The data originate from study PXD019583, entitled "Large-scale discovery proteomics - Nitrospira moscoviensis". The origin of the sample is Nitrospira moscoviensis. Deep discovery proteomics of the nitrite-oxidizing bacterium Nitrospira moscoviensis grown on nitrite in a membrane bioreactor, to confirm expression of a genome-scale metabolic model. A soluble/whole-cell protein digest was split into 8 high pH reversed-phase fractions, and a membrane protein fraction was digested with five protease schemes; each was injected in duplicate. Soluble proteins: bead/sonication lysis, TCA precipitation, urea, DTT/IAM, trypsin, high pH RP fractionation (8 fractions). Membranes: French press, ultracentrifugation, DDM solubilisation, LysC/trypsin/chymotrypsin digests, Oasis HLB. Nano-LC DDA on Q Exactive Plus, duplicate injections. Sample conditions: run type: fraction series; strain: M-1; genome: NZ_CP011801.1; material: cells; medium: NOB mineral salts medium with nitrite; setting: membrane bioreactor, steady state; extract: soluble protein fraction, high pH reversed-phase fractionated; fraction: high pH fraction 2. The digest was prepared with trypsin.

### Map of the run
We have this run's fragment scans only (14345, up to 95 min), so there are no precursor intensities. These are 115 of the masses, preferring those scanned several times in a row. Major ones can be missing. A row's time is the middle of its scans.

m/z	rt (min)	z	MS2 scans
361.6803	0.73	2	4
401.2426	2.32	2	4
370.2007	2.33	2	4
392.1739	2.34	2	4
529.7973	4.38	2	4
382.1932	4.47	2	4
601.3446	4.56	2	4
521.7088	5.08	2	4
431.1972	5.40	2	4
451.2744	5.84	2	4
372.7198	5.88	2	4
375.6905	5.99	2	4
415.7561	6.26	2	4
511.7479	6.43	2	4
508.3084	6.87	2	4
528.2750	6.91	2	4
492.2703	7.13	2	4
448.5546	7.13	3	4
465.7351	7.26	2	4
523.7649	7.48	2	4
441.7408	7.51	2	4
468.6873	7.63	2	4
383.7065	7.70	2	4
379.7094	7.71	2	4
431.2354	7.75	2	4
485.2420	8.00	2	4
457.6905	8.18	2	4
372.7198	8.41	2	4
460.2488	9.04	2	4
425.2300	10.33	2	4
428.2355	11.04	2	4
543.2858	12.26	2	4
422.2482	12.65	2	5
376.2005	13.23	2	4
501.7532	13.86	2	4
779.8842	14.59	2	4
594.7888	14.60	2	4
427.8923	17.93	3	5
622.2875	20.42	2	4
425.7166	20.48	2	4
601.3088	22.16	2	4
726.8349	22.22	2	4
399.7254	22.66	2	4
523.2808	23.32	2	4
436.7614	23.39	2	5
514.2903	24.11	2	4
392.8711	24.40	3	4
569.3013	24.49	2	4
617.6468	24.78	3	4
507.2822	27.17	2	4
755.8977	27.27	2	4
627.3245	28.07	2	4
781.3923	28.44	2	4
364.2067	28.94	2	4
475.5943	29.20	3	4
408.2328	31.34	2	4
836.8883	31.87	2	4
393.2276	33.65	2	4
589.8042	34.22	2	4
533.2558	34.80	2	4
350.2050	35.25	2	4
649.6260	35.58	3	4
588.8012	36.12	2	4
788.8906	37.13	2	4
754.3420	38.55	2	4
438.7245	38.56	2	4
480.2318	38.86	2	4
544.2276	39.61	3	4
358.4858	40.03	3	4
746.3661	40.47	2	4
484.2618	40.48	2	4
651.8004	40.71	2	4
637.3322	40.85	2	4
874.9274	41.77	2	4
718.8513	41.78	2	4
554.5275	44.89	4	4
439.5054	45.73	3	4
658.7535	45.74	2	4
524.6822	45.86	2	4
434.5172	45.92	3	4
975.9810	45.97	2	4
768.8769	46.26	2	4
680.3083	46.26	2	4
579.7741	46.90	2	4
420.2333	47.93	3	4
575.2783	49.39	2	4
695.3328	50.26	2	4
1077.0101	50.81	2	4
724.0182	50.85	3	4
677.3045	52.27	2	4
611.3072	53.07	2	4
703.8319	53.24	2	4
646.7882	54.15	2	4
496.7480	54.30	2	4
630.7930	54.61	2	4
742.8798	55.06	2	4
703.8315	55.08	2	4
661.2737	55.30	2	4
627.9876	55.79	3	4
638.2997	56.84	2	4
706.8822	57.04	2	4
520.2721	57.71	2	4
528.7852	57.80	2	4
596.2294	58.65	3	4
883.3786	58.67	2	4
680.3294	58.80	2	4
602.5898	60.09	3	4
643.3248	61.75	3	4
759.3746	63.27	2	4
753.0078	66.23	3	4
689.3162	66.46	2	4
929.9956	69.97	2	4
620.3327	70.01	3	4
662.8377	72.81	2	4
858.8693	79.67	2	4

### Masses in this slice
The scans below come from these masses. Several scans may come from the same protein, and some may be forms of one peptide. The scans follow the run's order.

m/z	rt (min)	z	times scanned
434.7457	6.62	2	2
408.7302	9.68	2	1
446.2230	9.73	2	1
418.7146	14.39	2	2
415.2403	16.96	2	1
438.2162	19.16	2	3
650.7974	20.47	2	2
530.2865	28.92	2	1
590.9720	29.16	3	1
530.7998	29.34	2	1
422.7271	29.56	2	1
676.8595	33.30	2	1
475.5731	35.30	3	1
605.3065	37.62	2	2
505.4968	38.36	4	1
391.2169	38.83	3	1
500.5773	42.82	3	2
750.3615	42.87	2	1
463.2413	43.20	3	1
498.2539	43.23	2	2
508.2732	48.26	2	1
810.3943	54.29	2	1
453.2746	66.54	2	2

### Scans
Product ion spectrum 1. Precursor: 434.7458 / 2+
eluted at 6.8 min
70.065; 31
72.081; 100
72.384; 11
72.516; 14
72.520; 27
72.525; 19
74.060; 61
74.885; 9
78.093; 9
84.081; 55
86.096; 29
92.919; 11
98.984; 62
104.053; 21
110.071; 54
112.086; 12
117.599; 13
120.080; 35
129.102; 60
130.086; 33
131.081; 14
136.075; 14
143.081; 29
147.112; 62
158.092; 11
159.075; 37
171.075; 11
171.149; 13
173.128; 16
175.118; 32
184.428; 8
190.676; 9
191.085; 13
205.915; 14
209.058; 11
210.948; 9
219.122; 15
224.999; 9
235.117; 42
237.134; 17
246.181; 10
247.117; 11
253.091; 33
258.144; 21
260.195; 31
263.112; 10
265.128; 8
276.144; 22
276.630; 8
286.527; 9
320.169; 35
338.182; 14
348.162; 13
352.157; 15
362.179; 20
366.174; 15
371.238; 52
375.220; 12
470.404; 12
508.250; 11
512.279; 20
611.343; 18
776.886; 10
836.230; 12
Proposed peptide: TGVVHDIK
P(correct): 0.99
From: EfeO-type cupredoxin-like domain-containing protein (NITMOv2_4116, A0A0K2GHR1)
Peak annotations: 147.112 (y1), 260.195 (y2), 375.220 (y3), 512.279 (y4), 611.343 (y5), 159.075 (b2), 258.144 (b3), 129.102 (y1-H2O), 130.086 (y1-NH3), 74.060 (a1), 131.081 (a2), 352.157 (internal VHD), 366.174 (internal HDI), 72.081 (imm V), 84.081 (imm K-NH3), 86.096 (imm L/I), 110.071 (imm H)

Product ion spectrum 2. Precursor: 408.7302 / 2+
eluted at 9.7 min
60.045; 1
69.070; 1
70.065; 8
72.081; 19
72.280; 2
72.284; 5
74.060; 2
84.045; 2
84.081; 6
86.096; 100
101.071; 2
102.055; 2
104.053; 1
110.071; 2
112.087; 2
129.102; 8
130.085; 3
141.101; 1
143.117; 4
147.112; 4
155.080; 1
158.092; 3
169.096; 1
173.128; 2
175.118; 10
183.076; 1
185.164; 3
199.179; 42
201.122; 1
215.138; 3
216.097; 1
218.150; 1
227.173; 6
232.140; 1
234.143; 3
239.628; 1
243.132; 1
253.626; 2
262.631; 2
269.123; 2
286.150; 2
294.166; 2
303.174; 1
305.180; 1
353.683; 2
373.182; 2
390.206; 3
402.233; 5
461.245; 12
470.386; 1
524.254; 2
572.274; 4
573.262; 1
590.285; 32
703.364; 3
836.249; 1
Proposed peptide: LIEASQR
P(correct): 0.99
From: Xaa-Pro aminopeptidase (pepP, A0A0K2GFL6)
Peak annotations: 175.118 (y1), 303.174 (y2), 390.206 (y3), 461.245 (y4), 590.285 (y5), 703.364 (y6), 227.173 (b2), 158.092 (y1-NH3), 286.150 (y2-NH3), 373.182 (y3-NH3), 572.274 (y5-H2O), 573.262 (y5-NH3), 199.179 (a2), 215.138 (internal IE-CO), 216.097 (internal SQ), 243.132 (internal IE), 60.045 (imm S), 84.045 (imm E-H2O), 86.096 (imm L/I), 101.071 (imm Q), 102.055 (imm E), 112.087 (imm R-NH3)

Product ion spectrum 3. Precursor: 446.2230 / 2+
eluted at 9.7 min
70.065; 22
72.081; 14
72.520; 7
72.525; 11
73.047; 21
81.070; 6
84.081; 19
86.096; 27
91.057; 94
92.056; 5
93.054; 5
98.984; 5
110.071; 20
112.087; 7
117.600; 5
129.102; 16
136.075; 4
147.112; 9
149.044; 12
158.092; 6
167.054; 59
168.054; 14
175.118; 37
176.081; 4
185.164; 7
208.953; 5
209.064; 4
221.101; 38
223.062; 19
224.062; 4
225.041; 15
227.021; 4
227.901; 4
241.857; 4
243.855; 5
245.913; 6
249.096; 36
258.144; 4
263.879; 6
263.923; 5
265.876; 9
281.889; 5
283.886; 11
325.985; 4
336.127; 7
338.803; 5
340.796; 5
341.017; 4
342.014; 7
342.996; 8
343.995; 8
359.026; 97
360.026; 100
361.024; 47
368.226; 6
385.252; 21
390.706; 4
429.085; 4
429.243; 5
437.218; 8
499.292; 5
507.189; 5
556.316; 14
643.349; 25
Proposed peptide: [-17.0265]-QHSGNPIR
P(correct): 0.99
From: Oxidoreductase domain protein (NITMOv2_3407, A0A0K2GG17)
Peak annotations: 175.118 (y1), 385.252 (y3), 499.292 (y4), 556.316 (y5), 643.349 (y6), 390.706 (y7^2+), 249.096 (b2), 336.127 (b3), 507.189 (b5), 158.092 (y1-NH3), 368.226 (y3-NH3), 221.101 (a2), 437.218 (precursor-H2O^2+), 70.065 (imm P), 86.096 (imm L/I), 110.071 (imm H), 112.087 (imm R-NH3)

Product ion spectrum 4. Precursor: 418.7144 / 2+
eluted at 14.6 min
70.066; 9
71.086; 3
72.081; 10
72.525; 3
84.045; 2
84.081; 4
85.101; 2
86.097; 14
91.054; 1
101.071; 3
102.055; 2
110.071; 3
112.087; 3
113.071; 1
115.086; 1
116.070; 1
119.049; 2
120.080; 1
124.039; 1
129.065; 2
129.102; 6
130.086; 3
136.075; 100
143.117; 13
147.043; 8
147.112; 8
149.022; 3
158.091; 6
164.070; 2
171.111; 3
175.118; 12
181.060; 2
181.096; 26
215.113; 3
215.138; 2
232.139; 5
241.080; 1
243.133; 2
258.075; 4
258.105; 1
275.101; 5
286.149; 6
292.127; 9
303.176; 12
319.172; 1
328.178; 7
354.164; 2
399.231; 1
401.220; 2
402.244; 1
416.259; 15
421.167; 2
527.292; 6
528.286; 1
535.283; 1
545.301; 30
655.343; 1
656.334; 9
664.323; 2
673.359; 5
Proposed peptide: YQEIAGR
P(correct): 0.99
From: Iron-sulfur cluster carrier protein (NITMOv2_0339, A0A0K2G844)
Peak annotations: 175.118 (y1), 232.139 (y2), 303.176 (y3), 416.259 (y4), 545.301 (y5), 673.359 (y6), 292.127 (b2), 421.167 (b3), 158.091 (y1-NH3), 215.113 (y2-NH3), 286.149 (y3-NH3), 399.231 (y4-NH3), 527.292 (y5-H2O), 655.343 (y6-H2O), 656.334 (y6-NH3), 328.178 (y6-H2O^2+), 275.101 (b2-NH3), 129.065 (internal AG), 215.138 (internal EI-CO), 243.133 (internal EI), 258.105 (internal QE), 84.045 (imm E-H2O), 86.097 (imm L/I), 101.071 (imm Q), 102.055 (imm E), 112.087 (imm R-NH3), 136.075 (imm Y)

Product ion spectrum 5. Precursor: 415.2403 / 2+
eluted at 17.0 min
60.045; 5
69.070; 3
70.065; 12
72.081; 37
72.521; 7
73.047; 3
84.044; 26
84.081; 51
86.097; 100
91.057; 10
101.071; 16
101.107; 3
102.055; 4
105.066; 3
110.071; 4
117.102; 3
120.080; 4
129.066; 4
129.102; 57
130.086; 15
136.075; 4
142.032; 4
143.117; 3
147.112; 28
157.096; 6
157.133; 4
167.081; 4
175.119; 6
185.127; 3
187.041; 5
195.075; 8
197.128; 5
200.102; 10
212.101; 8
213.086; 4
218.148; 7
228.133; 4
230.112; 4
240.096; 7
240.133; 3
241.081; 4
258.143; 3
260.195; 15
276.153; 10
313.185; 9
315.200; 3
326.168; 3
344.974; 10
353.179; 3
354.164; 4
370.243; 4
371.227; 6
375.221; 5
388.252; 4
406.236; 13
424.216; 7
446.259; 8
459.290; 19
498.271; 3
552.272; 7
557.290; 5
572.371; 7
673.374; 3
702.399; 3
Proposed peptide: QEIAQLK
P(correct): 0.99
From: non-specific protein-tyrosine kinase (NITMOv2_3413, A0A0K2GFR4)
Peak annotations: 147.112 (y1), 260.195 (y2), 388.252 (y3), 459.290 (y4), 572.371 (y5), 129.102 (y1-H2O), 130.086 (y1-NH3), 370.243 (y3-H2O), 371.227 (y3-NH3), 240.096 (b2-H2O), 241.081 (b2-NH3), 353.179 (b3-H2O), 354.164 (b3-NH3), 424.216 (b4-H2O), 552.272 (b5-H2O), 101.071 (a1), 230.112 (a2), 406.236 (precursor-H2O^2+), 313.185 (internal IAQ), 84.044 (imm E-H2O), 84.081 (imm K-NH3), 86.097 (imm L/I), 101.107 (imm K), 102.055 (imm E)

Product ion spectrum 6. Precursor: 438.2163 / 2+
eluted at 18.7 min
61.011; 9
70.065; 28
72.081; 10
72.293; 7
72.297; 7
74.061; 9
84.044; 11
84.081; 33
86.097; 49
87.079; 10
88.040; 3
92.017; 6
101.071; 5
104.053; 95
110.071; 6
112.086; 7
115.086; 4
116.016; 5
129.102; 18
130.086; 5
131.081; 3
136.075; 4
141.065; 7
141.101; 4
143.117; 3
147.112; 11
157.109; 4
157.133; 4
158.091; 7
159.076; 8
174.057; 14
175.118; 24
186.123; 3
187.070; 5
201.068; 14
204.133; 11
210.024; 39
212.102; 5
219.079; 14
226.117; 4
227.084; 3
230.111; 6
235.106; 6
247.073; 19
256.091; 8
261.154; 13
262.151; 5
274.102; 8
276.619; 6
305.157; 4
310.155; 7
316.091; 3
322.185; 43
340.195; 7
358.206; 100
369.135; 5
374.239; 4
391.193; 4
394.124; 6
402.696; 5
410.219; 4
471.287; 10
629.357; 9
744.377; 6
Proposed peptide: MDSALPGGK
P(correct): 0.99
From: EfeO-type cupredoxin-like domain-containing protein (NITMOv2_4116, A0A0K2GHR1)
Peak annotations: 147.112 (y1), 204.133 (y2), 261.154 (y3), 358.206 (y4), 471.287 (y5), 629.357 (y7), 744.377 (y8), 247.073 (b2), 129.102 (y1-H2O), 130.086 (y1-NH3), 186.123 (y2-H2O), 340.195 (y4-H2O), 316.091 (b3-H2O), 219.079 (a2), 131.081 (internal SA-CO), 141.065 (internal SA-H2O), 159.076 (internal SA), 212.102 (internal PGG), 256.091 (internal DSA-H2O), 274.102 (internal DSA), 70.065 (imm P), 84.081 (imm K-NH3), 86.097 (imm L/I), 88.040 (imm D), 104.053 (imm M)

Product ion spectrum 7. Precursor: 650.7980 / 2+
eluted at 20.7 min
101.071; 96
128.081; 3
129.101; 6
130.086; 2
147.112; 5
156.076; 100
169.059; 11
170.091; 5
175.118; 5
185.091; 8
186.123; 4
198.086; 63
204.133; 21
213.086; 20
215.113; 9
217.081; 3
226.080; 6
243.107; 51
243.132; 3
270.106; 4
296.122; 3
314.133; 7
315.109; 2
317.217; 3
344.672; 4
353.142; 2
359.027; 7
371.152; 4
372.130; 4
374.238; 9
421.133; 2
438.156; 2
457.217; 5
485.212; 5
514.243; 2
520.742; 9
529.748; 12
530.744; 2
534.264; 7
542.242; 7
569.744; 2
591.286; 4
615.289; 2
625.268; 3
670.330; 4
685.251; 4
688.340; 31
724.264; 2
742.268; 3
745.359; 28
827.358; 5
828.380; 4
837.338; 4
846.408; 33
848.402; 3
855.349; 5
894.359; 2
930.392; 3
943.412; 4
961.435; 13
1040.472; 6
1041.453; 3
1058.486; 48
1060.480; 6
Proposed peptide: unassigned

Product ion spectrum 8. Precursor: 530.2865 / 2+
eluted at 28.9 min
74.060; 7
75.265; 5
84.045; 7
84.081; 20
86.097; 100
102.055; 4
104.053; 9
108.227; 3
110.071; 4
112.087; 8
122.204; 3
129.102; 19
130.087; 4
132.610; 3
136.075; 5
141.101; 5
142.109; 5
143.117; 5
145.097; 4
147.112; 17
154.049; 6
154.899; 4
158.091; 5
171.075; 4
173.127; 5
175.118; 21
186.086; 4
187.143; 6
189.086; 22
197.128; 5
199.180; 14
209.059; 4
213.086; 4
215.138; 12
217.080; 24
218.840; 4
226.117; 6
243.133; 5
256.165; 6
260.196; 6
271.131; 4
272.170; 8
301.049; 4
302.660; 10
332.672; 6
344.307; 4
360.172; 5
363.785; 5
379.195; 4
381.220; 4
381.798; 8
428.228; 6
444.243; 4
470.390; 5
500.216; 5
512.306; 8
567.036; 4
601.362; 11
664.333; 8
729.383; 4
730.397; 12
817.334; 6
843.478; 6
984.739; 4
Proposed peptide: SEIEAAQLAK
P(correct): 0.90
From: DUF4142 domain-containing protein (NITMOv2_2817, A0A0K2GE46)
Peak annotations: 147.112 (y1), 601.362 (y6), 730.397 (y7), 843.478 (y8), 217.080 (b2), 129.102 (y1-H2O), 130.087 (y1-NH3), 189.086 (a2), 84.045 (imm E-H2O), 84.081 (imm K-NH3), 86.097 (imm L/I), 102.055 (imm E)

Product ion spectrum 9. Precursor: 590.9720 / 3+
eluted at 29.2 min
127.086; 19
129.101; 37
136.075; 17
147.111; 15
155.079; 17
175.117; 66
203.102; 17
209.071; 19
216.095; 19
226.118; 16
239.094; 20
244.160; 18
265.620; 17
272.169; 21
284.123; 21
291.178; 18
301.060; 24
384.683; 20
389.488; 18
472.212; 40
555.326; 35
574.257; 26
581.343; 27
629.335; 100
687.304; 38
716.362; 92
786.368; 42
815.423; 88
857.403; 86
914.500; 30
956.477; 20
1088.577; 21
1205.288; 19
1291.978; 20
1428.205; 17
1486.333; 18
Proposed peptide: AREN[+0.9840]GGTVAVVSPNAATR
P(correct): 0.85
From: non-specific protein-tyrosine kinase (NITMOv2_3413, A0A0K2GFR4)
Peak annotations: 175.117 (y1), 629.335 (y6), 716.362 (y7), 815.423 (y8), 914.500 (y9), 472.212 (b4), 687.304 (b7), 786.368 (b8), 857.403 (b9), 956.477 (b10), 384.683 (b8-H2O^2+), 216.095 (internal GGT)

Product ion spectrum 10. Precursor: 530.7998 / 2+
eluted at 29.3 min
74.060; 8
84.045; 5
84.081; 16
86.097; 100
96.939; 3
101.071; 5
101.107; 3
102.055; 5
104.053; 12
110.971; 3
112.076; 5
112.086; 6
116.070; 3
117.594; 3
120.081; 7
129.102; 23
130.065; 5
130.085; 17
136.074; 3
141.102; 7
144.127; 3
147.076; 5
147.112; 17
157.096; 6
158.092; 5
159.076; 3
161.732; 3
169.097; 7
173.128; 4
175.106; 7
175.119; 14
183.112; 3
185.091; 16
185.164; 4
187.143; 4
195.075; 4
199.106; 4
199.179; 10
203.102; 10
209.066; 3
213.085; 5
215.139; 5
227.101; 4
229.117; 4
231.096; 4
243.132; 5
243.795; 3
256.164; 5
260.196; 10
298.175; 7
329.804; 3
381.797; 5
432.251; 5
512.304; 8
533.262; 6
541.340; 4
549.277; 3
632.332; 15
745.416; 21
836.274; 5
Proposed peptide: TTILVETQR
P(correct): 0.99
From: non-specific protein-tyrosine kinase (NITMOv2_3413, A0A0K2GFR4)
Peak annotations: 175.119 (y1), 533.262 (y4), 632.332 (y5), 745.416 (y6), 203.102 (b2), 158.092 (y1-NH3), 185.091 (b2-H2O), 298.175 (b3-H2O), 74.060 (a1), 175.106 (a2), 187.143 (internal TI-CO), 213.085 (internal ET-H2O), 215.139 (internal TI), 229.117 (internal VE), 231.096 (internal ET), 84.045 (imm E-H2O), 86.097 (imm L/I), 101.071 (imm Q), 102.055 (imm E), 112.086 (imm R-NH3)

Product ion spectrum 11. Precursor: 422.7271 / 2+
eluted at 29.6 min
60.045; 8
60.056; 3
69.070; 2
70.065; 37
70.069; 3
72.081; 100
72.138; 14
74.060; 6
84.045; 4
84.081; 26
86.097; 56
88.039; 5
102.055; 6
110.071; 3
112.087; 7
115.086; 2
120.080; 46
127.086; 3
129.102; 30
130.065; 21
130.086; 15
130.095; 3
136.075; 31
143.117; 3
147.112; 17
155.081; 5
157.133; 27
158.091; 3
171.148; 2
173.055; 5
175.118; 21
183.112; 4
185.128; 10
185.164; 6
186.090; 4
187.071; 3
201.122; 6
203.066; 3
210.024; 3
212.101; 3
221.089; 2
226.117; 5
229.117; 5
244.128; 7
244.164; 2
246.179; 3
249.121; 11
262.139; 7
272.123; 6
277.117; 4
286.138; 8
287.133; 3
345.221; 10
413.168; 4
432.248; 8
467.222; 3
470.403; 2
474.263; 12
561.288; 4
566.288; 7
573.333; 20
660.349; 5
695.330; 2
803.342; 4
Proposed peptide: DGVVEGLR
P(correct): 0.98
From: non-specific protein-tyrosine kinase (NITMOv2_3413, A0A0K2GFR4)
Peak annotations: 175.118 (y1), 345.221 (y3), 474.263 (y4), 573.333 (y5), 173.055 (b2), 272.123 (b3), 158.091 (y1-NH3), 88.039 (a1), 244.128 (a3), 286.138 (internal VEG), 72.081 (imm V), 84.045 (imm E-H2O), 86.097 (imm L/I), 102.055 (imm E), 112.087 (imm R-NH3)

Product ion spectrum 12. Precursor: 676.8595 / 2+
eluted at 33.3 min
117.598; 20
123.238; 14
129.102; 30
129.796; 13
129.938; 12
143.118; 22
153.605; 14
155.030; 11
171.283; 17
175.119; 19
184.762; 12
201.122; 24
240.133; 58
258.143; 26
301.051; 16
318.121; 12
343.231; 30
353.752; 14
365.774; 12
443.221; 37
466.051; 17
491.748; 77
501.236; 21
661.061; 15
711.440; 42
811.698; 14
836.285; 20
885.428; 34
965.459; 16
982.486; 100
Proposed peptide: VTGIPPAEEQGVR
P(correct): 0.90
From: Uncharacterized protein (NITMOv2_4839, A0A0K2GKQ6)
Peak annotations: 175.119 (y1), 885.428 (y8), 443.221 (y8^2+), 982.486 (y9), 491.748 (y9^2+), 201.122 (b2), 258.143 (b3), 965.459 (y9-NH3), 240.133 (b3-H2O)

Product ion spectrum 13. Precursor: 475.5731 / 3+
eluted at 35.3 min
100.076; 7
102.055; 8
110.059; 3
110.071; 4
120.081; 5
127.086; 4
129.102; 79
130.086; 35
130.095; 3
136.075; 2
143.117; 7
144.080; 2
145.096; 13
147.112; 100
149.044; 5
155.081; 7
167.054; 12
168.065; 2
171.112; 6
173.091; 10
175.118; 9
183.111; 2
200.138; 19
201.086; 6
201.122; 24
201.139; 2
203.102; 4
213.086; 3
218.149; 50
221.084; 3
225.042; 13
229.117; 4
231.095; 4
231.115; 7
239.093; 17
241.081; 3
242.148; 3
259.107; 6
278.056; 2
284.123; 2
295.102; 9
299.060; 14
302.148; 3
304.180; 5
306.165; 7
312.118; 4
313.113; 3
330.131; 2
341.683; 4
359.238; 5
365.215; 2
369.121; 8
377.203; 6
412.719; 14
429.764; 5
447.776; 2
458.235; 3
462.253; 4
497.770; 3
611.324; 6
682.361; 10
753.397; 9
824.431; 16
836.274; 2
Proposed peptide: ATEEAVAAAHDALR
P(correct): 0.99
From: Xaa-Pro aminopeptidase (pepP, A0A0K2GFL6)
Peak annotations: 175.118 (y1), 359.238 (y3), 611.324 (y5), 306.165 (y5^2+), 682.361 (y6), 341.683 (y6^2+), 753.397 (y7), 377.203 (y7^2+), 824.431 (y8), 412.719 (y8^2+), 462.253 (y9^2+), 497.770 (y10^2+), 173.091 (b2), 155.081 (b2-H2O), 284.123 (b3-H2O), 145.096 (a2), 242.148 (internal AVA), 102.055 (imm E), 110.071 (imm H)

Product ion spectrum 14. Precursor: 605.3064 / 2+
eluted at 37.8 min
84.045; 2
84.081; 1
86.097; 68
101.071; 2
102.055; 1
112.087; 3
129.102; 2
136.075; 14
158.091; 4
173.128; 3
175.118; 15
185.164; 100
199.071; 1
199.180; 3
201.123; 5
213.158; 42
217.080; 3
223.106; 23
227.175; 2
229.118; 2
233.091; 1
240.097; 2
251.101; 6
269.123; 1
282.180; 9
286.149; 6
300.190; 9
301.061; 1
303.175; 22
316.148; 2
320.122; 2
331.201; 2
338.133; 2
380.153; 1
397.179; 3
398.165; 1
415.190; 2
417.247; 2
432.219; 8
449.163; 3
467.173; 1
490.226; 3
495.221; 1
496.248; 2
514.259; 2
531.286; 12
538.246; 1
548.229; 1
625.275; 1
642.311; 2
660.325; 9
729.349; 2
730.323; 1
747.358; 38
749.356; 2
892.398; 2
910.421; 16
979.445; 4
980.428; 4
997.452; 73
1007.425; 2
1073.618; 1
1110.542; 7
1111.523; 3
Proposed peptide: VLSYSEVEQR
P(correct): 0.99
From: Xaa-Pro aminopeptidase (pepP, A0A0K2GFL6)
Peak annotations: 175.118 (y1), 303.175 (y2), 432.219 (y3), 531.286 (y4), 660.325 (y5), 747.358 (y6), 910.421 (y7), 997.452 (y8), 1110.542 (y9), 213.158 (b2), 300.190 (b3), 158.091 (y1-NH3), 286.149 (y2-NH3), 415.190 (y3-NH3), 514.259 (y4-NH3), 642.311 (y5-H2O), 729.349 (y6-H2O), 979.445 (y8-H2O), 980.428 (y8-NH3), 490.226 (y8-H2O^2+), 282.180 (b3-H2O), 185.164 (a2), 173.128 (internal LS-CO), 199.071 (internal SE-H2O), 201.123 (internal LS), 217.080 (internal SE), 223.106 (internal SY-CO), 229.118 (internal EV), 233.091 (internal SY-H2O), 251.101 (internal SY), 316.148 (internal SEV), 320.122 (internal SYS-H2O), 338.133 (internal SYS), 467.173 (internal SYSE), 84.045 (imm E-H2O), 86.097 (imm L/I), 101.071 (imm Q), 102.055 (imm E), 112.087 (imm R-NH3), 136.075 (imm Y)

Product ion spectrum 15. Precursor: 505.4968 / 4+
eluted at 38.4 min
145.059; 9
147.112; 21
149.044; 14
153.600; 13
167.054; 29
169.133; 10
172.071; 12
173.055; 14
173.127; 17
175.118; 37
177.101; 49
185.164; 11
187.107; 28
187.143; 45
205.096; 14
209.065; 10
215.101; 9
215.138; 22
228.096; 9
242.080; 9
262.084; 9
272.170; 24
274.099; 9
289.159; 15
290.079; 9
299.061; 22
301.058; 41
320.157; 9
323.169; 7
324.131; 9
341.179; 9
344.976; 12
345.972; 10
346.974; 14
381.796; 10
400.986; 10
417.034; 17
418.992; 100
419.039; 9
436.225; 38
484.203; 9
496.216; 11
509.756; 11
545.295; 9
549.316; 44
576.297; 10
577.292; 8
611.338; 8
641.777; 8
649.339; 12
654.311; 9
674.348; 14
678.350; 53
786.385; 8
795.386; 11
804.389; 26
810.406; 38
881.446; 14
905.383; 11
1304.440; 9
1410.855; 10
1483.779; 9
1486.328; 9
Proposed peptide: DGTIDVIATDHAPHATQEK
P(correct): 0.90
From: Dihydroorotase (pyrC, A0A0K2GFT9)
Peak annotations: 147.112 (y1), 576.297 (y5), 810.406 (y7), 881.446 (y8), 509.756 (y9^2+), 173.055 (b2), 274.099 (b3), 484.203 (b5-H2O), 145.059 (a2)

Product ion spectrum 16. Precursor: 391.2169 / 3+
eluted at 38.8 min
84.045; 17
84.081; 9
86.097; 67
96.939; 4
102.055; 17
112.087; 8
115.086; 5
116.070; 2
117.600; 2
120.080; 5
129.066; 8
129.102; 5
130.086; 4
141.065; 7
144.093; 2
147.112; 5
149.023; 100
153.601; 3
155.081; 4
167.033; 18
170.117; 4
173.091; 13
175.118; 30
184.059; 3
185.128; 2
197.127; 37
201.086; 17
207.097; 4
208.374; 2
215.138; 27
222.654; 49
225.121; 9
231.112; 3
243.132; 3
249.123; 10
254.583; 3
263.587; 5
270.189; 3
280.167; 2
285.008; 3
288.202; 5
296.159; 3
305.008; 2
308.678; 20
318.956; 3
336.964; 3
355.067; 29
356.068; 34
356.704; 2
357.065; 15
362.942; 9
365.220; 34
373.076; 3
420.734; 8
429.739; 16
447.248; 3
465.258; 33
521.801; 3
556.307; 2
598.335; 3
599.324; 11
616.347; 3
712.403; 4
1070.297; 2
Proposed peptide: ELAEIGDLRR
P(correct): 0.99
From: Dihydroorotase (pyrC, A0A0K2GFT9)
Peak annotations: 175.118 (y1), 222.654 (y3^2+), 280.167 (y4^2+), 616.347 (y5), 308.678 (y5^2+), 365.220 (y6^2+), 429.739 (y7^2+), 465.258 (y8^2+), 521.801 (y9^2+), 243.132 (b2), 598.335 (y5-H2O), 599.324 (y5-NH3), 712.403 (y6-NH3), 356.704 (y6-NH3^2+), 420.734 (y7-H2O^2+), 225.121 (b2-H2O), 296.159 (b3-H2O), 102.055 (a1), 215.138 (a2), 173.091 (internal AE-CO), 185.128 (internal LA), 201.086 (internal AE), 270.189 (internal LR), 84.045 (imm E-H2O), 86.097 (imm L/I), 112.087 (imm R-NH3)

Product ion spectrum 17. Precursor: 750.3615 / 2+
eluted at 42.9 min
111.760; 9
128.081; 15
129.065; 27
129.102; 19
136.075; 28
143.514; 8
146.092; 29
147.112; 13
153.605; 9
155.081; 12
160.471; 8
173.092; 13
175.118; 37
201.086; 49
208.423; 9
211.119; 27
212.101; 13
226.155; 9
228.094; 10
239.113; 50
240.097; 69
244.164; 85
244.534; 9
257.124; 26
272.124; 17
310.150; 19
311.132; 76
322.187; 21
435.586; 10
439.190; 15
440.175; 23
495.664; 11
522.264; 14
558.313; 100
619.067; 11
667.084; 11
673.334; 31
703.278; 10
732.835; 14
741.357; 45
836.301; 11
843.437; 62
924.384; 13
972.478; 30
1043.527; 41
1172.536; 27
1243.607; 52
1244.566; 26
Proposed peptide: QQAEAEGLDHVFR
P(correct): 0.99
From: 3-isopropylmalate dehydratase large subunit (leuC, A0A0K2GK01)
Peak annotations: 175.118 (y1), 322.187 (y2), 558.313 (y4), 673.334 (y5), 843.437 (y7), 972.478 (y8), 1043.527 (y9), 522.264 (y9^2+), 1243.607 (y11), 257.124 (b2), 239.113 (b2-H2O), 240.097 (b2-NH3), 310.150 (b3-H2O), 311.132 (b3-NH3), 439.190 (b4-H2O), 440.175 (b4-NH3), 741.357 (precursor-H2O^2+), 173.092 (internal AE-CO), 201.086 (internal AE), 272.124 (internal AEA)

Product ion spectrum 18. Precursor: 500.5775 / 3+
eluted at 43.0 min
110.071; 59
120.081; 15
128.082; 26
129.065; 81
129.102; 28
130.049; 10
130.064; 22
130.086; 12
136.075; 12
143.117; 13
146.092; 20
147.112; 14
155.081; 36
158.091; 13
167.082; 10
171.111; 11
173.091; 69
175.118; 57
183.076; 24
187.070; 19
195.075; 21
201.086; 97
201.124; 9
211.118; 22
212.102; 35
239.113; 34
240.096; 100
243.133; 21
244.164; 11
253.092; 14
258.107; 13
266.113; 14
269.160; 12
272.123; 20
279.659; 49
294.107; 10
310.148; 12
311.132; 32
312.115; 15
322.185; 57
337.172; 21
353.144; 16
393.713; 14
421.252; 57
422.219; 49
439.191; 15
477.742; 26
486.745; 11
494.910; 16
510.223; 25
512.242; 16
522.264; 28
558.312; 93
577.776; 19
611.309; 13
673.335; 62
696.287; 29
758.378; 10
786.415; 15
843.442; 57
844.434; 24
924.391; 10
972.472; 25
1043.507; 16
The same neutral mass as scan 17, at another charge and at about the same time. Recurring here: that scan's y1, y2, y4, y5, y7, y8 and y9^2+.
Proposed peptide: QQAEAEGLDHVFR
P(correct): 0.99
From: 3-isopropylmalate dehydratase large subunit (leuC, A0A0K2GK01)
Peak annotations: 175.118 (y1), 322.185 (y2), 421.252 (y3), 558.312 (y4), 279.659 (y4^2+), 673.335 (y5), 337.172 (y5^2+), 786.415 (y6), 393.713 (y6^2+), 843.442 (y7), 422.219 (y7^2+), 972.472 (y8), 486.745 (y8^2+), 522.264 (y9^2+), 158.091 (y1-NH3), 477.742 (y8-H2O^2+), 577.776 (y10-H2O^2+), 239.113 (b2-H2O), 240.096 (b2-NH3), 310.148 (b3-H2O), 311.132 (b3-NH3), 439.191 (b4-H2O), 510.223 (b5-H2O), 696.287 (b7-H2O), 924.391 (b9-H2O), 143.117 (internal GL-CO), 171.111 (internal GL), 173.091 (internal AE-CO), 183.076 (internal AE-H2O), 187.070 (internal EG), 201.086 (internal AE), 253.092 (internal DH), 258.107 (internal AEG), 272.123 (internal AEA), 110.071 (imm H), 120.081 (imm F)

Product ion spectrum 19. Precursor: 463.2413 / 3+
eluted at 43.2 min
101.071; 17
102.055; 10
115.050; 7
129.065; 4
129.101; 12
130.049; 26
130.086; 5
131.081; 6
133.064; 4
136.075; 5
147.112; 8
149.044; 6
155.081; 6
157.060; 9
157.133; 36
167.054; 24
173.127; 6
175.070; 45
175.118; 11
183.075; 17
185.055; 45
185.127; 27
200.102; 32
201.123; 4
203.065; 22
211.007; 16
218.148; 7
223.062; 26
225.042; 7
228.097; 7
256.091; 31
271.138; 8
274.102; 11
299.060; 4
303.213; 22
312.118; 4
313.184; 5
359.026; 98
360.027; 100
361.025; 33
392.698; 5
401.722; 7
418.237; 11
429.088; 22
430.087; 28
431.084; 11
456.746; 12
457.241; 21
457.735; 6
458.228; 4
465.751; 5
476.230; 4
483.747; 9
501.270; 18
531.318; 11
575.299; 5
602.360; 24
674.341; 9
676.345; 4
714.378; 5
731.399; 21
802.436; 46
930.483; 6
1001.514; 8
Proposed peptide: DSALAQAEALDRK
P(correct): 0.99
From: Glutamyl-tRNA(Gln) amidotransferase subunit A (gatA, A0A0K2GG32)
Peak annotations: 147.112 (y1), 303.213 (y2), 418.237 (y3), 531.318 (y4), 602.360 (y5), 731.399 (y6), 802.436 (y7), 401.722 (y7^2+), 465.751 (y8^2+), 501.270 (y9^2+), 203.065 (b2), 274.102 (b3), 129.101 (y1-H2O), 130.086 (y1-NH3), 714.378 (y6-NH3), 456.746 (y8-H2O^2+), 185.055 (b2-H2O), 256.091 (b3-H2O), 175.070 (a2), 457.241 (precursor-H2O^3+), 271.138 (internal AQA), 313.184 (internal LAQ), 101.071 (imm Q), 102.055 (imm E)

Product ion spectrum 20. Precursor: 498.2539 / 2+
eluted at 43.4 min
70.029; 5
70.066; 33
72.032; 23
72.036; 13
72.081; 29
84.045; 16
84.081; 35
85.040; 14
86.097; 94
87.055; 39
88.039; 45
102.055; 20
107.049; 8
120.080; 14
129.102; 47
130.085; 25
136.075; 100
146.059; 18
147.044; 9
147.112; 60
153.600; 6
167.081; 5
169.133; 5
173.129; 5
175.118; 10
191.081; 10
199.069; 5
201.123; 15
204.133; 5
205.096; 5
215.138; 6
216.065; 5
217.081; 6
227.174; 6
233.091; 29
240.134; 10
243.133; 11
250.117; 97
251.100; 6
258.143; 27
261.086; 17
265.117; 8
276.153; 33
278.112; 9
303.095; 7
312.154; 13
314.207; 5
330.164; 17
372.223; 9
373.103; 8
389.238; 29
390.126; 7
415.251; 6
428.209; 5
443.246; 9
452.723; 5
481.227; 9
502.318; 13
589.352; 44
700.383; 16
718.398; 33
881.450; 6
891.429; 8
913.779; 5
Proposed peptide: NYESLLEK
P(correct): 0.99
From: non-specific protein-tyrosine kinase (NITMOv2_3413, A0A0K2GFR4)
Peak annotations: 147.112 (y1), 276.153 (y2), 389.238 (y3), 502.318 (y4), 589.352 (y5), 718.398 (y6), 881.450 (y7), 278.112 (b2), 129.102 (y1-H2O), 130.085 (y1-NH3), 258.143 (y2-H2O), 700.383 (y6-H2O), 261.086 (b2-NH3), 390.126 (b3-NH3), 87.055 (a1), 250.117 (a2), 173.129 (internal SL-CO), 199.069 (internal ES-H2O), 201.123 (internal SL), 215.138 (internal LE-CO), 217.081 (internal ES), 227.174 (internal LL), 243.133 (internal LE), 312.154 (internal ESL-H2O), 314.207 (internal SLL), 330.164 (internal ESL), 443.246 (internal ESLL), 84.045 (imm E-H2O), 84.081 (imm K-NH3), 86.097 (imm L/I), 102.055 (imm E), 136.075 (imm Y)

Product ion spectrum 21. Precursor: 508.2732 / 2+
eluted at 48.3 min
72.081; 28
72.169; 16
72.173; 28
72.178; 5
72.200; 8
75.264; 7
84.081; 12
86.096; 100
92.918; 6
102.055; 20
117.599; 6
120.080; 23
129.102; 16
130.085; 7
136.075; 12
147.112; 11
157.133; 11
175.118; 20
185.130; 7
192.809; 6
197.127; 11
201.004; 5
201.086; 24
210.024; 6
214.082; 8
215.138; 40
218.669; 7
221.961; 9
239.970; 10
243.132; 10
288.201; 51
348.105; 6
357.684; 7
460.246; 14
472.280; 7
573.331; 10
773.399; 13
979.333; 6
Against scan 16, the neutral mass is about 156.10 Da lighter. Recurring here: scan 16's b2 and y1. Moved by the same mass: that scan's y5 to 460.246 (y4 here).
Proposed peptide: ELAEIGDLR
P(correct): 0.98
From: Dihydroorotase (pyrC, A0A0K2GFT9)
Peak annotations: 175.118 (y1), 288.201 (y2), 460.246 (y4), 573.331 (y5), 243.132 (b2), 102.055 (a1), 215.138 (a2), 201.086 (internal AE), 86.096 (imm L/I)

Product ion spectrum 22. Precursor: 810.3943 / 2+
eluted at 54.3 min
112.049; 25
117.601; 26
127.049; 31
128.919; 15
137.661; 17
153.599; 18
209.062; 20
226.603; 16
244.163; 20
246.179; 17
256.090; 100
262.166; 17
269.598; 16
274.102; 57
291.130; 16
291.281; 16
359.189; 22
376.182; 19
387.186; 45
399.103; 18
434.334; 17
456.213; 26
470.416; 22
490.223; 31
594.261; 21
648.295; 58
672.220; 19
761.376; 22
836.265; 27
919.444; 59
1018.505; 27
Proposed peptide: unassigned

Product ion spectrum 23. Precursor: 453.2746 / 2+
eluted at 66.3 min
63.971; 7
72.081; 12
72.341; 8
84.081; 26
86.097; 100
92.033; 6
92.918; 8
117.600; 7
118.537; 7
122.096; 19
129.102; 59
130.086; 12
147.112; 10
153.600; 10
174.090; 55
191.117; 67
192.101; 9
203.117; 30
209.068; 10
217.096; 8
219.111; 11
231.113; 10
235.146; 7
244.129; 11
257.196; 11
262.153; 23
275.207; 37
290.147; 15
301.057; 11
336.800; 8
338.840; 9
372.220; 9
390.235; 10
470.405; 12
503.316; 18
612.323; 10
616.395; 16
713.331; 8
Proposed peptide: no reliable match

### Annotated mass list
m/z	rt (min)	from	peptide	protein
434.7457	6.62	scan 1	TGVVHDIK	EfeO-type cupredoxin-like domain-containing protein (A0A0K2GHR1)
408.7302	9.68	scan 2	LIEASQR	pepP
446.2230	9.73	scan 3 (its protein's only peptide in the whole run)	[-17.0265]-QHSGNPIR	Oxidoreductase domain protein (A0A0K2GG17) (rests on one peptide)
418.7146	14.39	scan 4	YQEIAGR	Iron-sulfur cluster carrier protein (A0A0K2G844)
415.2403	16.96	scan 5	QEIAQLK	non-specific protein-tyrosine kinase (A0A0K2GFR4)
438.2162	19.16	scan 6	MDSALPGGK	EfeO-type cupredoxin-like domain-containing protein (A0A0K2GHR1)
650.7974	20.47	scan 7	unassigned	-
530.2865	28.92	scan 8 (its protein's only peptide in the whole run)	SEIEAAQLAK	DUF4142 domain-containing protein (A0A0K2GE46) (rests on one peptide)
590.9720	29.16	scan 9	AREN[+0.9840]GGTVAVVSPNAATR	non-specific protein-tyrosine kinase (A0A0K2GFR4)
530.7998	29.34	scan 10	TTILVETQR	non-specific protein-tyrosine kinase (A0A0K2GFR4)
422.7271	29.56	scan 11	DGVVEGLR	non-specific protein-tyrosine kinase (A0A0K2GFR4)
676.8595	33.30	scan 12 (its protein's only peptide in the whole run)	VTGIPPAEEQGVR	Uncharacterized protein (A0A0K2GKQ6) (rests on one peptide)
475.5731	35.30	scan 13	ATEEAVAAAHDALR	pepP
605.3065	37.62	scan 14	VLSYSEVEQR	pepP
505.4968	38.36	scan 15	DGTIDVIATDHAPHATQEK	pyrC
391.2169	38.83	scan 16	ELAEIGDLRR	pyrC
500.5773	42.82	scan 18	QQAEAEGLDHVFR	leuC
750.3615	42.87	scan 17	QQAEAEGLDHVFR	leuC
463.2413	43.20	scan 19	DSALAQAEALDRK	gatA
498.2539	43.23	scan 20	NYESLLEK	non-specific protein-tyrosine kinase (A0A0K2GFR4)
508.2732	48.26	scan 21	ELAEIGDLR	pyrC
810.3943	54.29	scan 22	unassigned	-
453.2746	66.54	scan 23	unassigned	-

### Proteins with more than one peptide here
- Scans 1 and 6: 2 peptides of EfeO-type cupredoxin-like domain-containing protein (NITMOv2_4116, A0A0K2GHR1). These scans cover residues 27-34 and 115-123 of its 138 residues.
- Scans 2, 13 and 14: 3 peptides of Xaa-Pro aminopeptidase (pepP, A0A0K2GFL6). These scans cover residues 68-77 and 146-166 of its 383 residues.
- Scans 5, 9, 10, 11 and 20: 5 peptides of non-specific protein-tyrosine kinase (NITMOv2_3413, A0A0K2GFR4). These scans cover residues 48-56, 107-114, 262-279, 318-324 and 419-426 of its 802 residues.
- Scans 15, 16 and 21: 3 peptides of Dihydroorotase (pyrC, A0A0K2GFT9). These scans cover residues 134-143 and 296-314 of its 428 residues.